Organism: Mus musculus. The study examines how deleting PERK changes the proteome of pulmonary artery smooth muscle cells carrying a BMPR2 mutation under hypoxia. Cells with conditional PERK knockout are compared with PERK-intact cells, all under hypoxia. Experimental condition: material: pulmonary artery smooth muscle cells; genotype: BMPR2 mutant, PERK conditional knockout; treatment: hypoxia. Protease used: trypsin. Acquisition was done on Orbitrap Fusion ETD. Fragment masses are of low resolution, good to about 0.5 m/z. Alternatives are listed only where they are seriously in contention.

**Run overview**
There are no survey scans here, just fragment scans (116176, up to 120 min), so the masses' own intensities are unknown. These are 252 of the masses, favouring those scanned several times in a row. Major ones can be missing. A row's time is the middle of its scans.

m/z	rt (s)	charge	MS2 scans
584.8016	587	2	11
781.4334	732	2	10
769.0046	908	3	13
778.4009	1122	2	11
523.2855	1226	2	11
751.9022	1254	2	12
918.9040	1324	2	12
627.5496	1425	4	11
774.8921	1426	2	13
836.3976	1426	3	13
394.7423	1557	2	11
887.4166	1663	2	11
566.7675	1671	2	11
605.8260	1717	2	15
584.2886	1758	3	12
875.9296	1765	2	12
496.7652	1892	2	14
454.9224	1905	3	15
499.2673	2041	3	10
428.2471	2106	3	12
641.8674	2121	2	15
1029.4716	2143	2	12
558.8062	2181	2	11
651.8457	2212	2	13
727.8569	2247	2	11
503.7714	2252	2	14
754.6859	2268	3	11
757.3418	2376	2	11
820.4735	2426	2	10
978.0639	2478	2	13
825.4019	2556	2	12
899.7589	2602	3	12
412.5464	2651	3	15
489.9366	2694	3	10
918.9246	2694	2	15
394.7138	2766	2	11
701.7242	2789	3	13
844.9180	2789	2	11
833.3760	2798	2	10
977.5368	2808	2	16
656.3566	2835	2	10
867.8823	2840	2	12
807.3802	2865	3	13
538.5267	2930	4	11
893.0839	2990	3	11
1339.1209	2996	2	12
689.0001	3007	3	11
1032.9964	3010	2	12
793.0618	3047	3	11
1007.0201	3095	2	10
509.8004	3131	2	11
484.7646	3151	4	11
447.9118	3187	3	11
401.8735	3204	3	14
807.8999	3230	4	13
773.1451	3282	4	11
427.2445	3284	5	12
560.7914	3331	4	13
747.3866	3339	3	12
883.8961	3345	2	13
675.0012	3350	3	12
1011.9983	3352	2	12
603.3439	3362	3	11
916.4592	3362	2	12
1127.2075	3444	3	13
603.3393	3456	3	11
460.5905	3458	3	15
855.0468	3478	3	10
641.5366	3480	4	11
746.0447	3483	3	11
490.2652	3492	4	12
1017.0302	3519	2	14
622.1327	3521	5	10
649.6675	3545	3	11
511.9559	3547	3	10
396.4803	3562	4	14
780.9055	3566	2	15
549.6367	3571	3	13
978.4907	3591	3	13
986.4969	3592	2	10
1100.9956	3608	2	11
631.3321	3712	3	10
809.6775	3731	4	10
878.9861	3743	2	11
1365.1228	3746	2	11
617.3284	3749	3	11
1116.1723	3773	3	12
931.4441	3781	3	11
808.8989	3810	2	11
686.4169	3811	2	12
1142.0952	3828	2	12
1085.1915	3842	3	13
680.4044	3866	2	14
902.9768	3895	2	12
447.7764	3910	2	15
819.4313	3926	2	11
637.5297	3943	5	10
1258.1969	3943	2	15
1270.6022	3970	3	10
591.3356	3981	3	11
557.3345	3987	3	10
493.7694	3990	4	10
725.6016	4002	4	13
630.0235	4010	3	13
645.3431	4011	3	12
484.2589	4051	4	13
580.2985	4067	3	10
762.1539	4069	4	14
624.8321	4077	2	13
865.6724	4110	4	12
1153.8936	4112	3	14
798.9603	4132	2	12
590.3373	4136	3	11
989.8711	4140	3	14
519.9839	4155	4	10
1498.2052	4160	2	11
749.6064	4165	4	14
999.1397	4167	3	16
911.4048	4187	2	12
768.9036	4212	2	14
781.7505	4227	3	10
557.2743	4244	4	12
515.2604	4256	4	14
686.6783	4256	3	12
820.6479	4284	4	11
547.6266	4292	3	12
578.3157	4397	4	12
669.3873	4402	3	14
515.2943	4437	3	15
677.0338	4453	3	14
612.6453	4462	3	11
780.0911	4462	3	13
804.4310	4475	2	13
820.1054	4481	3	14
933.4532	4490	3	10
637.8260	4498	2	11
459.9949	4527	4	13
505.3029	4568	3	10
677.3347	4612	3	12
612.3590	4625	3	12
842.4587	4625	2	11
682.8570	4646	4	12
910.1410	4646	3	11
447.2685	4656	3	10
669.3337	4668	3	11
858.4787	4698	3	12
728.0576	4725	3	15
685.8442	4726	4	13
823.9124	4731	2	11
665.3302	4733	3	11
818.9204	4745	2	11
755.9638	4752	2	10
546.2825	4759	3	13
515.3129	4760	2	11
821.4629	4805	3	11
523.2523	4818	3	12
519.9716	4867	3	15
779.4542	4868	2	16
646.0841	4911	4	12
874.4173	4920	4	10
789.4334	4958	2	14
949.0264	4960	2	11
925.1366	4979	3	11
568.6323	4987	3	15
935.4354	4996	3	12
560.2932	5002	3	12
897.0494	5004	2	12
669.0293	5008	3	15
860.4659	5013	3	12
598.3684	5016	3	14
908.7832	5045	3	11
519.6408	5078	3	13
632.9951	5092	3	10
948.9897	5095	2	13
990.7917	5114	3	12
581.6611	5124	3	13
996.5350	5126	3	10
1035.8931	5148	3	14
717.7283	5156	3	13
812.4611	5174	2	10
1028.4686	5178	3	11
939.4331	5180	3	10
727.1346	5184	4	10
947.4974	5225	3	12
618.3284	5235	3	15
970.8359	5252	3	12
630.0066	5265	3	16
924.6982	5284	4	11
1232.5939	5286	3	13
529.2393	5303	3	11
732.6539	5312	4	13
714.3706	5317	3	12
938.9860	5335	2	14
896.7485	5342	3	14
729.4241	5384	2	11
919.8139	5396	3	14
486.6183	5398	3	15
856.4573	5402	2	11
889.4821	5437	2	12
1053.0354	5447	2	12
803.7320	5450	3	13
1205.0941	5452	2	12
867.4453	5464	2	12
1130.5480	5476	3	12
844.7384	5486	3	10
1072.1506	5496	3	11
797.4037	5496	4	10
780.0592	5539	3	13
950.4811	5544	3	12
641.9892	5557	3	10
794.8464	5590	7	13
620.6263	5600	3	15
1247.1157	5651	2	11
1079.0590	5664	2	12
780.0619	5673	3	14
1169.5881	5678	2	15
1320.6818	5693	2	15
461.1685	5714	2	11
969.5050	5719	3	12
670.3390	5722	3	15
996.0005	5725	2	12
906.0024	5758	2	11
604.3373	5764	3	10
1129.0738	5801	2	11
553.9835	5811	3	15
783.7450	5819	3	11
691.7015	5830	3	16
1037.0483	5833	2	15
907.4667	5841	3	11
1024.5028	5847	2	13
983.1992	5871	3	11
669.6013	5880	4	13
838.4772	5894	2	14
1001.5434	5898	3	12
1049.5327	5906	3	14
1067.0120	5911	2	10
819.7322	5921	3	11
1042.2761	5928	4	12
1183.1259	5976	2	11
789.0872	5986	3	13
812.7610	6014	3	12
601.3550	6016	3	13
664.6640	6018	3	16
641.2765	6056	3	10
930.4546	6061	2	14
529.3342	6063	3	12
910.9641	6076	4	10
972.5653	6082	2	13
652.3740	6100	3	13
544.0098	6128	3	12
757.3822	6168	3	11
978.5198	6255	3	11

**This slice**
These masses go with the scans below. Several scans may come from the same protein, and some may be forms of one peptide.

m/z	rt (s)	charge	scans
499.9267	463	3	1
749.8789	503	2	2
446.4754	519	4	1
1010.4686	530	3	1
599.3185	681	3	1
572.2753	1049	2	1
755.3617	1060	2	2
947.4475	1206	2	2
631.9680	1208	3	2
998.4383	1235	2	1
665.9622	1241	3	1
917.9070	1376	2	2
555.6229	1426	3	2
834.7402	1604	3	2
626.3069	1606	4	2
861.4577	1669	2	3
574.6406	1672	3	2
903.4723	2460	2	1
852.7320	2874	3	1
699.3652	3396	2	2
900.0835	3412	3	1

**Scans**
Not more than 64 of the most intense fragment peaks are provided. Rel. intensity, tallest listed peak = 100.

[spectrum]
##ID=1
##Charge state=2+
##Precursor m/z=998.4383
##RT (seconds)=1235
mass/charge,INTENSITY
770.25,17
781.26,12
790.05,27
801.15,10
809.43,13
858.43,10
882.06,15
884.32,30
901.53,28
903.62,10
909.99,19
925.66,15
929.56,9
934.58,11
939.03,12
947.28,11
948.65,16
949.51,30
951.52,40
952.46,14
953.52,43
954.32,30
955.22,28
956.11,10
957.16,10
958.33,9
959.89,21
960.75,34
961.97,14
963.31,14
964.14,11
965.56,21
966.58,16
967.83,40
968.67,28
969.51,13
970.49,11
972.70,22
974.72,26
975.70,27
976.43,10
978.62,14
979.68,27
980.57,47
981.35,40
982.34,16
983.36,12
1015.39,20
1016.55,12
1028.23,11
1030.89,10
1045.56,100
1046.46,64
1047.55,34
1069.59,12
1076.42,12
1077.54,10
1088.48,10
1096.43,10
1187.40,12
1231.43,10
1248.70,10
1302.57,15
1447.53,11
Peak assignments: {"b7-H2O or y14^2+": 781.26, "y7": 809.43, "y16^2+": 901.53, "y9": 981.35, "y9 isotope": 982.34, "b9": 1015.39, "b9 isotope": 1016.55, "y10": 1096.43, "b11": 1187.40, "b12": 1302.57, "y13": 1447.53}
Best match: GHIQLSYTDGDDC[Carbamidomethyl]GSDKK
Chance of being right: 99%

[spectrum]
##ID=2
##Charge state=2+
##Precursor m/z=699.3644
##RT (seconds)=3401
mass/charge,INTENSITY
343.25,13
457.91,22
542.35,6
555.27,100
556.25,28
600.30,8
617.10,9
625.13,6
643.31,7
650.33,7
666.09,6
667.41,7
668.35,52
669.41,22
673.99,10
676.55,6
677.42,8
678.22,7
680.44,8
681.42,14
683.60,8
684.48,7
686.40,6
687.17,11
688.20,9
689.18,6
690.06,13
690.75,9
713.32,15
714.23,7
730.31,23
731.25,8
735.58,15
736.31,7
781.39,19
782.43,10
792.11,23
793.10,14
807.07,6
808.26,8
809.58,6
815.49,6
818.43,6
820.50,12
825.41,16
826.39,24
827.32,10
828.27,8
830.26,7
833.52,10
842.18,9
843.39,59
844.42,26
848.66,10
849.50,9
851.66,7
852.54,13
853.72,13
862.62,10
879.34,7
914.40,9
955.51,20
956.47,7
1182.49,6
Peak assignments: {"y3": 343.25, "y5": 555.27, "y5 isotope": 556.25, "b7-NH3": 600.30, "y6-H2O": 650.33, "y6": 668.35, "y6 isotope": 669.41, "b8-NH3": 713.32, "b8-NH3 isotope": 714.23, "b8": 730.31, "b8 isotope": 731.25, "y7": 781.39, "y7 isotope": 782.43, "a9": 815.49, "b9-H2O": 825.41, "b9-NH3": 826.39, "b9-NH3 isotope": 827.32, "b9": 843.39, "b9 isotope": 844.42, "y8": 852.54, "y9": 955.51, "y9 isotope": 956.47}
Best match: GLSNACALLPDPAR
Chance of being right: 99%

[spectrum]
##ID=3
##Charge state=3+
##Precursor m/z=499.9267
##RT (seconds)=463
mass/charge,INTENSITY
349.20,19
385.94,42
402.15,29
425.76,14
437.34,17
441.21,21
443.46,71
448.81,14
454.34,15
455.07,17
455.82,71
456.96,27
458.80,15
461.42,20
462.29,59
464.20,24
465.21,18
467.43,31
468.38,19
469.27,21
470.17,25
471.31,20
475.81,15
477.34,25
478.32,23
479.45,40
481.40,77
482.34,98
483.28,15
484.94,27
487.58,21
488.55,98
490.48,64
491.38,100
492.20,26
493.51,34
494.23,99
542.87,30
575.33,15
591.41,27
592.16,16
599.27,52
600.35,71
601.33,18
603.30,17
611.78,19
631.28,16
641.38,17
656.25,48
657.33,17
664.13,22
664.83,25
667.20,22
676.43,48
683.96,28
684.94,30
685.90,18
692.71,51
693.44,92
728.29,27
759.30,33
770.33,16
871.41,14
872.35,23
Peak assignments: {"y3": 349.20, "y7^2+": 385.94, "y12^3+": 443.46, "y4": 462.29, "precursor-H2O^3+": 494.23, "y10^2+": 542.87, "b11^2+": 575.33, "y5 or b6": 599.27, "y11^2+": 600.35, "y6": 656.25, "y6 isotope": 657.33, "b13^2+": 676.43, "y13^2+": 692.71, "b7": 728.29, "y7": 770.33}
Best match: LGKDGQENGHITTK
Chance of being right: 99%

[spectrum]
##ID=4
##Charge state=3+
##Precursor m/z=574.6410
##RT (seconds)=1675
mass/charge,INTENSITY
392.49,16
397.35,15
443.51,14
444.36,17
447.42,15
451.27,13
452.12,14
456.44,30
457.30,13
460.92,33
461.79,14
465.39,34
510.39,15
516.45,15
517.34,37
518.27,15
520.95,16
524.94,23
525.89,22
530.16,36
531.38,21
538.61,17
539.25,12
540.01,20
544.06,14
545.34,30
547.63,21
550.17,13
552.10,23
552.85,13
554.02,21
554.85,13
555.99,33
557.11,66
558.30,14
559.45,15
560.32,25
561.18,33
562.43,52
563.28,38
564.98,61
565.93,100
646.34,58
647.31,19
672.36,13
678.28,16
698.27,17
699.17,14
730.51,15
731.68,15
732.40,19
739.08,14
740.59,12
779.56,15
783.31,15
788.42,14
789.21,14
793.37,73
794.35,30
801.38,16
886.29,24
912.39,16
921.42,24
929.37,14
Peak assignments: {"y7^2+": 397.35, "b8^2+": 465.39, "y5": 517.34, "y5 isotope": 518.27, "y6": 646.34, "y6 isotope": 647.31, "b6": 672.36, "b13^2+": 739.08, "b14^2+": 788.42, "y7": 793.37, "y7 isotope": 794.35, "b7": 801.38, "y8": 921.42, "b8": 929.37}
Best match: LKQNTSEQFETVAVK
Chance of being right: 99%

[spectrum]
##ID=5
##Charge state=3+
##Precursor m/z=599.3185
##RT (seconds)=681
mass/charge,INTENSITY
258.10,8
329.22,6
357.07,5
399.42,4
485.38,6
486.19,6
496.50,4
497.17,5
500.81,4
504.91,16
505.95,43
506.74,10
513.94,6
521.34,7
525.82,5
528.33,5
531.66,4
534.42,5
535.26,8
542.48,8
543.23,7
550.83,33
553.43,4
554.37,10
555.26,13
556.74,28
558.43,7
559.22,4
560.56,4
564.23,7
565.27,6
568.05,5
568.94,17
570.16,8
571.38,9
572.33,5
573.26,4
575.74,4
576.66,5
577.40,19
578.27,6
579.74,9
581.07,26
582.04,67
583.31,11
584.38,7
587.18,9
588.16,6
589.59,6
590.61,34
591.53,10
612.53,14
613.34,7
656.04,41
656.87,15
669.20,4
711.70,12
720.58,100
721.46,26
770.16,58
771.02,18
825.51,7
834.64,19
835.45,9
Peak assignments: {"b3": 258.10, "b4": 357.07, "b5": 486.19, "y8^2+": 504.91, "y4": 528.33, "b15^3+": 550.83, "b6-H2O": 555.26, "y14^3+": 556.74, "y9^2+ or b11-H2O^2+": 568.94, "y10^2+": 612.53, "y11^2+": 656.04, "y12^2+": 720.58, "y13^2+": 770.16, "y14^2+": 834.64}
Best match: GAEVESSQPLRNPQRK
Chance of being right: 99%

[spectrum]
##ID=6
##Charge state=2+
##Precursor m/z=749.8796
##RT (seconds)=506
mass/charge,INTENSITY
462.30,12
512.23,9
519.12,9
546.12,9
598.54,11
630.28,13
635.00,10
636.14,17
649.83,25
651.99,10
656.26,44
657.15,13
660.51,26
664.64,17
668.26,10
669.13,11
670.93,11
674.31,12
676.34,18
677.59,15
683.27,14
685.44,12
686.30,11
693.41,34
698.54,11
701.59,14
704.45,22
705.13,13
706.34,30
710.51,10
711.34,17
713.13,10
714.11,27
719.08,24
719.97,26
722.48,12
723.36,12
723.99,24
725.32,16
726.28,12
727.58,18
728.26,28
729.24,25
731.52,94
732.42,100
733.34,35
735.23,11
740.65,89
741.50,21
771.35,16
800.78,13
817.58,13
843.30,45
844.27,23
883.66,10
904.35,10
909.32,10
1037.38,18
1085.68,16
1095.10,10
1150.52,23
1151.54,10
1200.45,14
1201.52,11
Relative to scan 3, this peptide measures about 0.99 Da heavier. Shared peaks include scan 3's b7, y4 and y6.
Peak assignments: {"y4": 462.30, "y6": 656.26, "y6 isotope": 657.15, "y13^2+": 693.41, "b7": 728.26, "precursor-H2O^2+": 740.65, "y7": 771.35, "b8": 843.30, "b8 isotope": 844.27, "b10": 1037.38, "b11": 1150.52, "b11 isotope": 1151.54, "y11": 1200.45, "y11 isotope": 1201.52}
Best match: LGKDGQEN[Deamidated]GHITTK
Chance of being right: 99%

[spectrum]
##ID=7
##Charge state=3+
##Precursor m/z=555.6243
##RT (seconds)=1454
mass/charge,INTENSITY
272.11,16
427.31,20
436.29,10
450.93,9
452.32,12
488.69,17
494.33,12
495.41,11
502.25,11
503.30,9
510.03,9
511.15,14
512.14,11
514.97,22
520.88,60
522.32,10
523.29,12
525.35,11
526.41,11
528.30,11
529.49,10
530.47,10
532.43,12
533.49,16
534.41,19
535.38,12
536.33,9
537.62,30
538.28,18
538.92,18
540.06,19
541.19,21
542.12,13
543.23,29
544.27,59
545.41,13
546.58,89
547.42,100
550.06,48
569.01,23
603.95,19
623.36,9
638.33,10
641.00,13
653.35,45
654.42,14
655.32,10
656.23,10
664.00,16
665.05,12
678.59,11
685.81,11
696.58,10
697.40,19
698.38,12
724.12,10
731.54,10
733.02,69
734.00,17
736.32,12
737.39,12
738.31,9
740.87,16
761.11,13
Peak assignments: {"b3": 272.11, "b5": 522.32, "precursor-H2O^3+": 550.06, "y12^2+": 641.00, "y13^2+": 697.40, "y14^2+": 733.02}
Best match: TVAIHSDVDASSVHVK
Chance of being right: 50%

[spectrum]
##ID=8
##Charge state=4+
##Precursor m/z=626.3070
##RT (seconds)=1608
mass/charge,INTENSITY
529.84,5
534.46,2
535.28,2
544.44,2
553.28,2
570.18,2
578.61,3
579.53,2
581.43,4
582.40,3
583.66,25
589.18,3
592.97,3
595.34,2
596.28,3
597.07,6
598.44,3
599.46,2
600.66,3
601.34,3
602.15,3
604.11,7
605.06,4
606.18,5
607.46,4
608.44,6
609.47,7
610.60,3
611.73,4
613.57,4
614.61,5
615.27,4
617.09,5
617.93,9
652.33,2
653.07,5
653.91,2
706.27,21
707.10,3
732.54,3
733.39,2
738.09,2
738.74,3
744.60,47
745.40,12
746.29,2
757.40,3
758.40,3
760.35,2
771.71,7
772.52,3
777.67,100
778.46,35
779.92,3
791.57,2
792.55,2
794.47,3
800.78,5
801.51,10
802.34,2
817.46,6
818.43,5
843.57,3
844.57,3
Peak assignments: {"y5": 544.44, "y18^3+": 706.27, "y19^3+": 744.60, "y20^3+": 777.67, "y7": 817.46}
Best match: TAVDC[Carbamidomethyl]GAVKHC[Carbamidomethyl]QQMVWSKPTAK
Chance of being right: 90%

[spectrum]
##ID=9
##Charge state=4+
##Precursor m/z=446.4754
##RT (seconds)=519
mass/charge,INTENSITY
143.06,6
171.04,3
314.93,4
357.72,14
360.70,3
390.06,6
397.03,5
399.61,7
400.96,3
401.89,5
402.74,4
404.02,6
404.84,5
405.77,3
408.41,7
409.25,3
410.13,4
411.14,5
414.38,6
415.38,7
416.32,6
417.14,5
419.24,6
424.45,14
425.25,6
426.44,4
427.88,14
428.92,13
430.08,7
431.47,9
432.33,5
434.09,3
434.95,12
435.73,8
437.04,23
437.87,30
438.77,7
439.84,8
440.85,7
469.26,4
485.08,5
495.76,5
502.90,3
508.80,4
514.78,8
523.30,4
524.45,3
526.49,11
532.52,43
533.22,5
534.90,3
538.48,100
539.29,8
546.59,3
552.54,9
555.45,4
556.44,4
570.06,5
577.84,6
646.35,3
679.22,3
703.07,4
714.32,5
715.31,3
Peak assignments: {"b2": 171.04, "y6^2+": 357.72, "y11^3+": 431.47, "b10-H2O^2+": 526.49, "y14-H2O^3+": 532.52, "y14^3+": 538.48, "y6": 714.32}
Best match: GIAHLHSDHTPC[Carbamidomethyl]GRPK
Chance of being right: 99%

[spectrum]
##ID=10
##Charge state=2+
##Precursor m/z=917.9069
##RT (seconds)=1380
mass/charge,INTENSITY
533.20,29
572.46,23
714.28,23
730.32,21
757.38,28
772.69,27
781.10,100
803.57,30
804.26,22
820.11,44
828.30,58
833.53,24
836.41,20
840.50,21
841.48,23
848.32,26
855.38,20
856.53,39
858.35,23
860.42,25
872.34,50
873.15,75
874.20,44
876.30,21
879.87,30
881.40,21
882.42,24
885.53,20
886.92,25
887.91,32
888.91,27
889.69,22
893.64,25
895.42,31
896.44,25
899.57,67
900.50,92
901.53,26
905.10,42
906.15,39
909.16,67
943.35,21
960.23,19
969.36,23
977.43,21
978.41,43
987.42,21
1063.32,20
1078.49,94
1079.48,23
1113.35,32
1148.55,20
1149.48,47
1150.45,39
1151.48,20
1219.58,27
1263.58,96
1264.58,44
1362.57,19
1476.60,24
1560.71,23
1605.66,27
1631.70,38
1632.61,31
Peak assignments: {"y5": 533.20, "a7 or y7-NH3": 730.32, "y15^2+": 781.10, "precursor-H2O^2+": 909.16, "y9": 978.41, "y11": 1148.55, "y12": 1219.58, "y15": 1560.71}
Best match: NC[Carbamidomethyl]PEDAAVC[Carbamidomethyl]AVDKNGSK
Chance of being right: 90%

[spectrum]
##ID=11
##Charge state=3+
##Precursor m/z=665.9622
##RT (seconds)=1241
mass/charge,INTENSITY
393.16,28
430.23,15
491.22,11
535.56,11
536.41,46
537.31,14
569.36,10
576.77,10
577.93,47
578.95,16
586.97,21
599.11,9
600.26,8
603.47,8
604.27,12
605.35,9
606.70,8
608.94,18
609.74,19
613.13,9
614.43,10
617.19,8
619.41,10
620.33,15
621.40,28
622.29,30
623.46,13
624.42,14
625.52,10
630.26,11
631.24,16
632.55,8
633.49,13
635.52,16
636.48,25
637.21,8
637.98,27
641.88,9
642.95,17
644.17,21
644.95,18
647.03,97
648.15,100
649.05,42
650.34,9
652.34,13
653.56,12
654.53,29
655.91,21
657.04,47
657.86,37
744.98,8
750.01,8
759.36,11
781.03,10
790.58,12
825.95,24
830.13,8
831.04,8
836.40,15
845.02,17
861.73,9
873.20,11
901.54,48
Peak assignments: {"y9^2+": 491.22, "b6": 636.48, "y17^3+": 647.03, "y14^2+": 781.03, "y15^2+": 845.02, "y16^2+": 901.54}
Best match: GHIQLSYTDGDDC[Carbamidomethyl]GSDKK
Chance of being right: 90%

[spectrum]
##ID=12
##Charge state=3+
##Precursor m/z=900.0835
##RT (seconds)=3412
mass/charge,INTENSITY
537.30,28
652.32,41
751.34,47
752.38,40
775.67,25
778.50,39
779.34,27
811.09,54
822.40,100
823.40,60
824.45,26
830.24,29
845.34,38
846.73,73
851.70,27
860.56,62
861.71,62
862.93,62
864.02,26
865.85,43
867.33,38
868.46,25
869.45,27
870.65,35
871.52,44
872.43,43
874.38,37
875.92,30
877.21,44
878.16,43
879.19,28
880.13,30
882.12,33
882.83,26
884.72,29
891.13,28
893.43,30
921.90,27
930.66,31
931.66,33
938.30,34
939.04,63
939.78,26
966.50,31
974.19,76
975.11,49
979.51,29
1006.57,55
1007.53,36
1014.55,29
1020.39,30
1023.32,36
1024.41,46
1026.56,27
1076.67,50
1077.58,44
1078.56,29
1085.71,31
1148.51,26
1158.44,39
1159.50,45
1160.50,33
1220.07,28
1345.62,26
Peak assignments: no ion series assigned
Best match: not identified

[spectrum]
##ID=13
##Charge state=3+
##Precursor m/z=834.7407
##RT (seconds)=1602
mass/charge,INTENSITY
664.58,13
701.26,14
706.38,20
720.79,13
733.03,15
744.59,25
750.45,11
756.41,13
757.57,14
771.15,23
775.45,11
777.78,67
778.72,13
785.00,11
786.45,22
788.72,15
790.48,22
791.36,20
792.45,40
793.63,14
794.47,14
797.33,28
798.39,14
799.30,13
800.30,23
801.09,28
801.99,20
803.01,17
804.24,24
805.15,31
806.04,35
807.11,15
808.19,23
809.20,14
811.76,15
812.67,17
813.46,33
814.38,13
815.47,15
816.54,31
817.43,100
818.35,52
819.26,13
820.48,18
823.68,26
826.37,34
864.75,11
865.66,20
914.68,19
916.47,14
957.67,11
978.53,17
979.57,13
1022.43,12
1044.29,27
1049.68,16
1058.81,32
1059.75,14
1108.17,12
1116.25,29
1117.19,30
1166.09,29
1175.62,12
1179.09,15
Peak assignments: {"b12^2+": 664.58, "y20^3+": 777.78, "y7": 817.43, "y7 isotope": 818.35, "y15^2+": 914.68, "y8": 916.47, "y17^2+": 978.53, "y18^2+": 1058.81, "y19^2+": 1116.25, "y10": 1175.62}
Best match: TAVDC[Carbamidomethyl]GAVKHC[Carbamidomethyl]QQMVWSKPTAK
Chance of being right: 99%

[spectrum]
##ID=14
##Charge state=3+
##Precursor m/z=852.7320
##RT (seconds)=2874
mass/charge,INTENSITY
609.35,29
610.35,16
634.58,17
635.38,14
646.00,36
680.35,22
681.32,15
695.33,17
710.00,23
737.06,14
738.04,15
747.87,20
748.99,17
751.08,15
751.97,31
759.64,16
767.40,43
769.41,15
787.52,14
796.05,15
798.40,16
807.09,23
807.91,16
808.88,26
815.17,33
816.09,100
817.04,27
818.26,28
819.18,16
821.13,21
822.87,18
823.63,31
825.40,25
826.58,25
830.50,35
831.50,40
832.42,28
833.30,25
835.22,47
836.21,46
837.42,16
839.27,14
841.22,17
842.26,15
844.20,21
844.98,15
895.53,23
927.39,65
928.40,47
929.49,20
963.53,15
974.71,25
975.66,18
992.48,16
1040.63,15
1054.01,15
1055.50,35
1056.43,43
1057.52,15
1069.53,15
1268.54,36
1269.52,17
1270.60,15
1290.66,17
Peak assignments: {"y5": 609.35, "y6": 680.35, "y7": 767.40, "y20^3+ or b13^2+": 815.17, "b14^2+": 895.53, "y8": 927.39, "y8 isotope": 928.40, "b16^2+": 974.71, "y9": 1055.50}
Best match: IGEFKHENLC[Carbamidomethyl]C[Carbamidomethyl]LQC[Carbamidomethyl]SAGTYLR
Chance of being right: 90%

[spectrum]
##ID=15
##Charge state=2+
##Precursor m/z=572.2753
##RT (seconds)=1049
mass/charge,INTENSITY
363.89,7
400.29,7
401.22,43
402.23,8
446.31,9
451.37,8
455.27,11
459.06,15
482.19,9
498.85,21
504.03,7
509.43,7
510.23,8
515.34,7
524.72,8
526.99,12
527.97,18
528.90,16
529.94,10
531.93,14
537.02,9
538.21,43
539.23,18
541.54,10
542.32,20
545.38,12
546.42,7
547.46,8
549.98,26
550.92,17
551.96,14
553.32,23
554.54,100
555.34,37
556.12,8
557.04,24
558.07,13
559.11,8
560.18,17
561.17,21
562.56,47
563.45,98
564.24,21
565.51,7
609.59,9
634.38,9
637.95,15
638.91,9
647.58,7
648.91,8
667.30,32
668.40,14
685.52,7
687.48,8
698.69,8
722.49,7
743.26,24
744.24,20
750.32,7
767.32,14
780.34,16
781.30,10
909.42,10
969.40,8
Peak assignments: {"y3": 401.22, "y3 isotope": 402.23, "y7^2+": 455.27, "y8^2+": 498.85, "y4": 538.21, "y4 isotope": 539.23, "precursor-H2O^2+": 563.45, "y5": 667.30, "y5 isotope": 668.40, "b6": 743.26, "y6": 780.34, "y6 isotope": 781.30, "y7": 909.42, "b8": 969.40}
Best match: FSELEHPER
Chance of being right: 99%

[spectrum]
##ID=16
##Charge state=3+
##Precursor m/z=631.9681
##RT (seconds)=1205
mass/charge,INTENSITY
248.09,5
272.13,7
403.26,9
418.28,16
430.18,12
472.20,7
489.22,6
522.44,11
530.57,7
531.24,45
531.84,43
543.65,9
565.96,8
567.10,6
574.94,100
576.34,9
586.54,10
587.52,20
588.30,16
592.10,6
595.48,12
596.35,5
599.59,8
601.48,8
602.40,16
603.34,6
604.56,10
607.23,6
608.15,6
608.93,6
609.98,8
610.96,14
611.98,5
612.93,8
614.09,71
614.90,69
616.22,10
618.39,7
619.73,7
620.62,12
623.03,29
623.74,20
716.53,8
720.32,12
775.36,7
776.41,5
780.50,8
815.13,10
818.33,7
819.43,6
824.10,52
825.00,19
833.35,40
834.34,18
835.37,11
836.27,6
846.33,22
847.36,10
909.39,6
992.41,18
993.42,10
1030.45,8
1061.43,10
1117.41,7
Peak assignments: {"y8^2+": 418.28, "y10^2+": 531.24, "y5": 576.34, "b10^2+ or y11^2+": 587.52, "b5": 592.10, "b11-H2O^2+": 607.23, "b11^2+": 616.22, "y13^2+ or b13^2+": 716.53, "y7": 720.32, "y14^2+": 780.50, "y8-NH3": 818.33, "y15^2+ or b15^2+": 824.10, "b7": 833.35, "b7 isotope": 834.34, "y10": 1061.43}
Best match: SC[Carbamidomethyl]SQEKIPEDGSLNTTK
Chance of being right: 99%

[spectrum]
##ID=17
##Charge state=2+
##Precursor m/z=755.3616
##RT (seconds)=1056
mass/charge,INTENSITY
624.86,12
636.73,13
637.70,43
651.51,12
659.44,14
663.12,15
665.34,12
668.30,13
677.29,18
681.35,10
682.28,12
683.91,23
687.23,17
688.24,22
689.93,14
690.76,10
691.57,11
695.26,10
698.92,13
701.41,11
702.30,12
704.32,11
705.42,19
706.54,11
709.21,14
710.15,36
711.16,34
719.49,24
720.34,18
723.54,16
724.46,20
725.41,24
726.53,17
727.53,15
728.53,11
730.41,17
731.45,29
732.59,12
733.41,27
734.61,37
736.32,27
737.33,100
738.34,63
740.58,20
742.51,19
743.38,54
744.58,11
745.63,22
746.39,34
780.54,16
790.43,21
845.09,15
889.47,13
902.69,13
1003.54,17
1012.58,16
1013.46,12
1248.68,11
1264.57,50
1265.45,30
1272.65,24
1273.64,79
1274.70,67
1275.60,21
Peak assignments: {"y5": 677.29, "b8-H2O": 702.30, "precursor-H2O^2+": 746.39, "y6": 790.43, "y7": 889.47, "y12": 1248.68, "b12": 1264.57, "b12 isotope": 1265.45}
Best match: TC[Carbamidomethyl]SGGSAVLC[Carbamidomethyl]RDVK
Chance of being right: 90%

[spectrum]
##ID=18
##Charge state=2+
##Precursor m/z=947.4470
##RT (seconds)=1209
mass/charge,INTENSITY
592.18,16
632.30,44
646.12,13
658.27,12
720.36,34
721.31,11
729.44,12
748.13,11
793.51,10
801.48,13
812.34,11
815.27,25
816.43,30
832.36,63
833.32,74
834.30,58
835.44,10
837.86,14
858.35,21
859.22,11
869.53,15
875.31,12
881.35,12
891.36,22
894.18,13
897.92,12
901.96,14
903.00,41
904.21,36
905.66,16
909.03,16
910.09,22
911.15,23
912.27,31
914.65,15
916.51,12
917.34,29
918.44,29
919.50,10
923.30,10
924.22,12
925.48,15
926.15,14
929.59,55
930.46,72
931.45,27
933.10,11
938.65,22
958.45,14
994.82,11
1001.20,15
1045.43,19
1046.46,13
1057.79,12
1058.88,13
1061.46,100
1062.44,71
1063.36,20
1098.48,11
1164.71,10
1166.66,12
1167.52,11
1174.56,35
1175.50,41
Same neutral mass as scan 16, in a different charge state and at about the same time. Shared peaks include that scan's b5, b7, y7 and y10.
Peak assignments: {"b5": 592.18, "y7": 720.36, "y7 isotope": 721.31, "b7-NH3": 816.43, "b7": 833.32, "b8": 930.46, "b8 isotope": 931.45, "precursor-H2O^2+": 938.65, "y10": 1061.46, "y10 isotope": 1062.44, "y11": 1174.56}
Best match: SC[Carbamidomethyl]SQEKIPEDGSLNTTK
Chance of being right: 90%

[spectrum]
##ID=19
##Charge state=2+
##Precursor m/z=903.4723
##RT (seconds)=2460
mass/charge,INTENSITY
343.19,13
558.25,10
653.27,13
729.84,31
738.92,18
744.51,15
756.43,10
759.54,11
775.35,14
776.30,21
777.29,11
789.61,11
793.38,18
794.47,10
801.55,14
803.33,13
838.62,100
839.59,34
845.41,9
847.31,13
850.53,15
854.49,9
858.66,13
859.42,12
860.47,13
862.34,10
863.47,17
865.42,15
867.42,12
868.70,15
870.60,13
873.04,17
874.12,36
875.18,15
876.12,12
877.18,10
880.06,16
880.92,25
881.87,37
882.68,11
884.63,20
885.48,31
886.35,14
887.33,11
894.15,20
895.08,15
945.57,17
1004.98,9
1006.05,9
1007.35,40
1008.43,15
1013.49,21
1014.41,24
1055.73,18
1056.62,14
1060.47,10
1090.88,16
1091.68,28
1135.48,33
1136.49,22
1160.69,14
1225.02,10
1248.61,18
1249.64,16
Peak assignments: {"b5": 558.25, "b6-H2O": 653.27, "b14^2+ or y14-H2O^2+": 729.84, "y14^2+": 738.92, "y8-H2O": 775.35, "y8-NH3": 776.30, "y8-NH3 isotope": 777.29, "y8": 793.38, "y8 isotope": 794.47, "y15^2+": 803.33, "y10": 1007.35, "y10 isotope": 1008.43, "b9": 1013.49, "y11": 1135.48, "y11 isotope": 1136.49, "y12": 1248.61, "y12 isotope": 1249.64}
Best match: LSEDIIKVDQGTASMAK
Chance of being right: 99%

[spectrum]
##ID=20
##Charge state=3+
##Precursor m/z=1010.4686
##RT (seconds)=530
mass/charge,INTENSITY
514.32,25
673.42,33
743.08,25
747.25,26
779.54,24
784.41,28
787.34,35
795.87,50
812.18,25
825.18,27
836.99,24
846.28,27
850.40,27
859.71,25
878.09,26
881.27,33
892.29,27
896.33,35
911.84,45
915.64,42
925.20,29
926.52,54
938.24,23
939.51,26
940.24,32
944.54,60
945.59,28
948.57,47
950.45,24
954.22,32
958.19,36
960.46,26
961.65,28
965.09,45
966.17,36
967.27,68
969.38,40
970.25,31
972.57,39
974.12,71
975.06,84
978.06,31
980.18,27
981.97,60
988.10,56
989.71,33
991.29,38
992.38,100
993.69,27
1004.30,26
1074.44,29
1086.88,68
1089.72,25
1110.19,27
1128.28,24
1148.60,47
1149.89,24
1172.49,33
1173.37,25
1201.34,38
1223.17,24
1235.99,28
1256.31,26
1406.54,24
Peak assignments: {"b19^2+": 747.25, "y10": 846.28, "b24^2+": 911.84, "b25^2+": 940.24, "y14": 1148.60, "y18": 1406.54}
Best match: AGGYSKAAGAMAGAAGGSGAGGSGGASGSGPSGLGSGSK with an M+2 precursor
Chance of being right: 55%

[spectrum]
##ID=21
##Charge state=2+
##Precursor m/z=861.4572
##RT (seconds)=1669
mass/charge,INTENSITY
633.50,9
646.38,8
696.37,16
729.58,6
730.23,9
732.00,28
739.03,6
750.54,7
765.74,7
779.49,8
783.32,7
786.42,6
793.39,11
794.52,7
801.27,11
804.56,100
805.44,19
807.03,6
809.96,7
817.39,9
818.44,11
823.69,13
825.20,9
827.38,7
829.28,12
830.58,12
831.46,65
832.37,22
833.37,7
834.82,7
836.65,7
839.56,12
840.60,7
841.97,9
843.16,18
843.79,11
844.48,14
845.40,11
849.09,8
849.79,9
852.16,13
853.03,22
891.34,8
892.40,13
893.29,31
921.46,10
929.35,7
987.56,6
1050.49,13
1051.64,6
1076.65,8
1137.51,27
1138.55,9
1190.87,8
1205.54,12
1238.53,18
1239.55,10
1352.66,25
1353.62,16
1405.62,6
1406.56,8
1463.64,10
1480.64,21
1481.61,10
Same neutral mass as scan 4, in a different charge state and at about the same time. The peaks in common include scan 4's b7, b8, y6, y7 and y8.
Peak assignments: {"y6": 646.38, "b7-H2O": 783.32, "y7": 793.39, "y7 isotope": 794.52, "b7": 801.27, "y14^2+": 804.56, "y8": 921.46, "b8": 929.35, "y9": 1050.49, "y9 isotope": 1051.64, "y10": 1137.51, "y10 isotope": 1138.55, "b10": 1205.54, "y11": 1238.53, "y11 isotope": 1239.55, "y12": 1352.66, "y12 isotope": 1353.62, "b12": 1405.62, "y13-NH3": 1463.64, "y13": 1480.64, "y13 isotope": 1481.61}
Best match: LKQNTSEQFETVAVK
Chance of being right: 99%

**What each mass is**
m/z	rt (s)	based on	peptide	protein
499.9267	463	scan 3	LGKDGQENGHITTK	Igf2r
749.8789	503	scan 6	LGKDGQEN[Deamidated]GHITTK	Igf2r
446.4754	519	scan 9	GIAHLHSDHTPC[Carbamidomethyl]GRPK	Tgfbr2
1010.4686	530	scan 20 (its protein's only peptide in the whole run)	AGGYSKAAGAMAGAAGGSGAGGSGGASGSGPSGLGSGSK with an M+2 precursor (uncertain)	Dmrt1, if the peptide is right (rests on one peptide)
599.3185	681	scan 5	GAEVESSQPLRNPQRK	Igf2r
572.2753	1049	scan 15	FSELEHPER	Tgfbr2
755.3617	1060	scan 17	TC[Carbamidomethyl]SGGSAVLC[Carbamidomethyl]RDVK	Psap
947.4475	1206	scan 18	SC[Carbamidomethyl]SQEKIPEDGSLNTTK	Tgfbr2
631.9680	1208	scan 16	SC[Carbamidomethyl]SQEKIPEDGSLNTTK	Tgfbr2
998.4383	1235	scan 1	GHIQLSYTDGDDC[Carbamidomethyl]GSDKK	Igf2r
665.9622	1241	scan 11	GHIQLSYTDGDDC[Carbamidomethyl]GSDKK	Igf2r
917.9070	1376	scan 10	NC[Carbamidomethyl]PEDAAVC[Carbamidomethyl]AVDKNGSK	Igf2r
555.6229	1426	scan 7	TVAIHSDVDASSVHVK (only a guess)	Pcca, if the peptide is right
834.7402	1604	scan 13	TAVDC[Carbamidomethyl]GAVKHC[Carbamidomethyl]QQMVWSKPTAK	Psap
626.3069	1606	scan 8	TAVDC[Carbamidomethyl]GAVKHC[Carbamidomethyl]QQMVWSKPTAK	Psap
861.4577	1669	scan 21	LKQNTSEQFETVAVK	Tgfbr2
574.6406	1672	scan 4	LKQNTSEQFETVAVK	Tgfbr2
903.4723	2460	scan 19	LSEDIIKVDQGTASMAK	Ikbip
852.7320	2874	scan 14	IGEFKHENLC[Carbamidomethyl]C[Carbamidomethyl]LQC[Carbamidomethyl]SAGTYLR	Tnfrsf26
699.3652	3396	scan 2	GLSNACALLPDPAR	Psap
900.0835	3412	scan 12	unlabelled	-

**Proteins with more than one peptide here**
- Scans 1, 3, 5, 6, 10 and 11: 4 peptides of Cation-independent mannose-6-phosphate receptor (Igf2r, Q07113). These scans cover residues 524-540, 554-571, 2371-2384 and 2418-2433 of its 2483 residues.
- Scans 2, 8, 13 and 17: 3 peptides of Prosaposin (Psap, Q61207). These scans cover residues 24-59 and 343-356 of its 557 residues.
- Scans 4, 9, 15, 16, 18 and 21: 4 peptides of TGF-beta receptor type-2 (Tgfbr2, Q62312). These scans cover residues 263-277, 357-372, 538-546 and 551-567 of its 567 residues.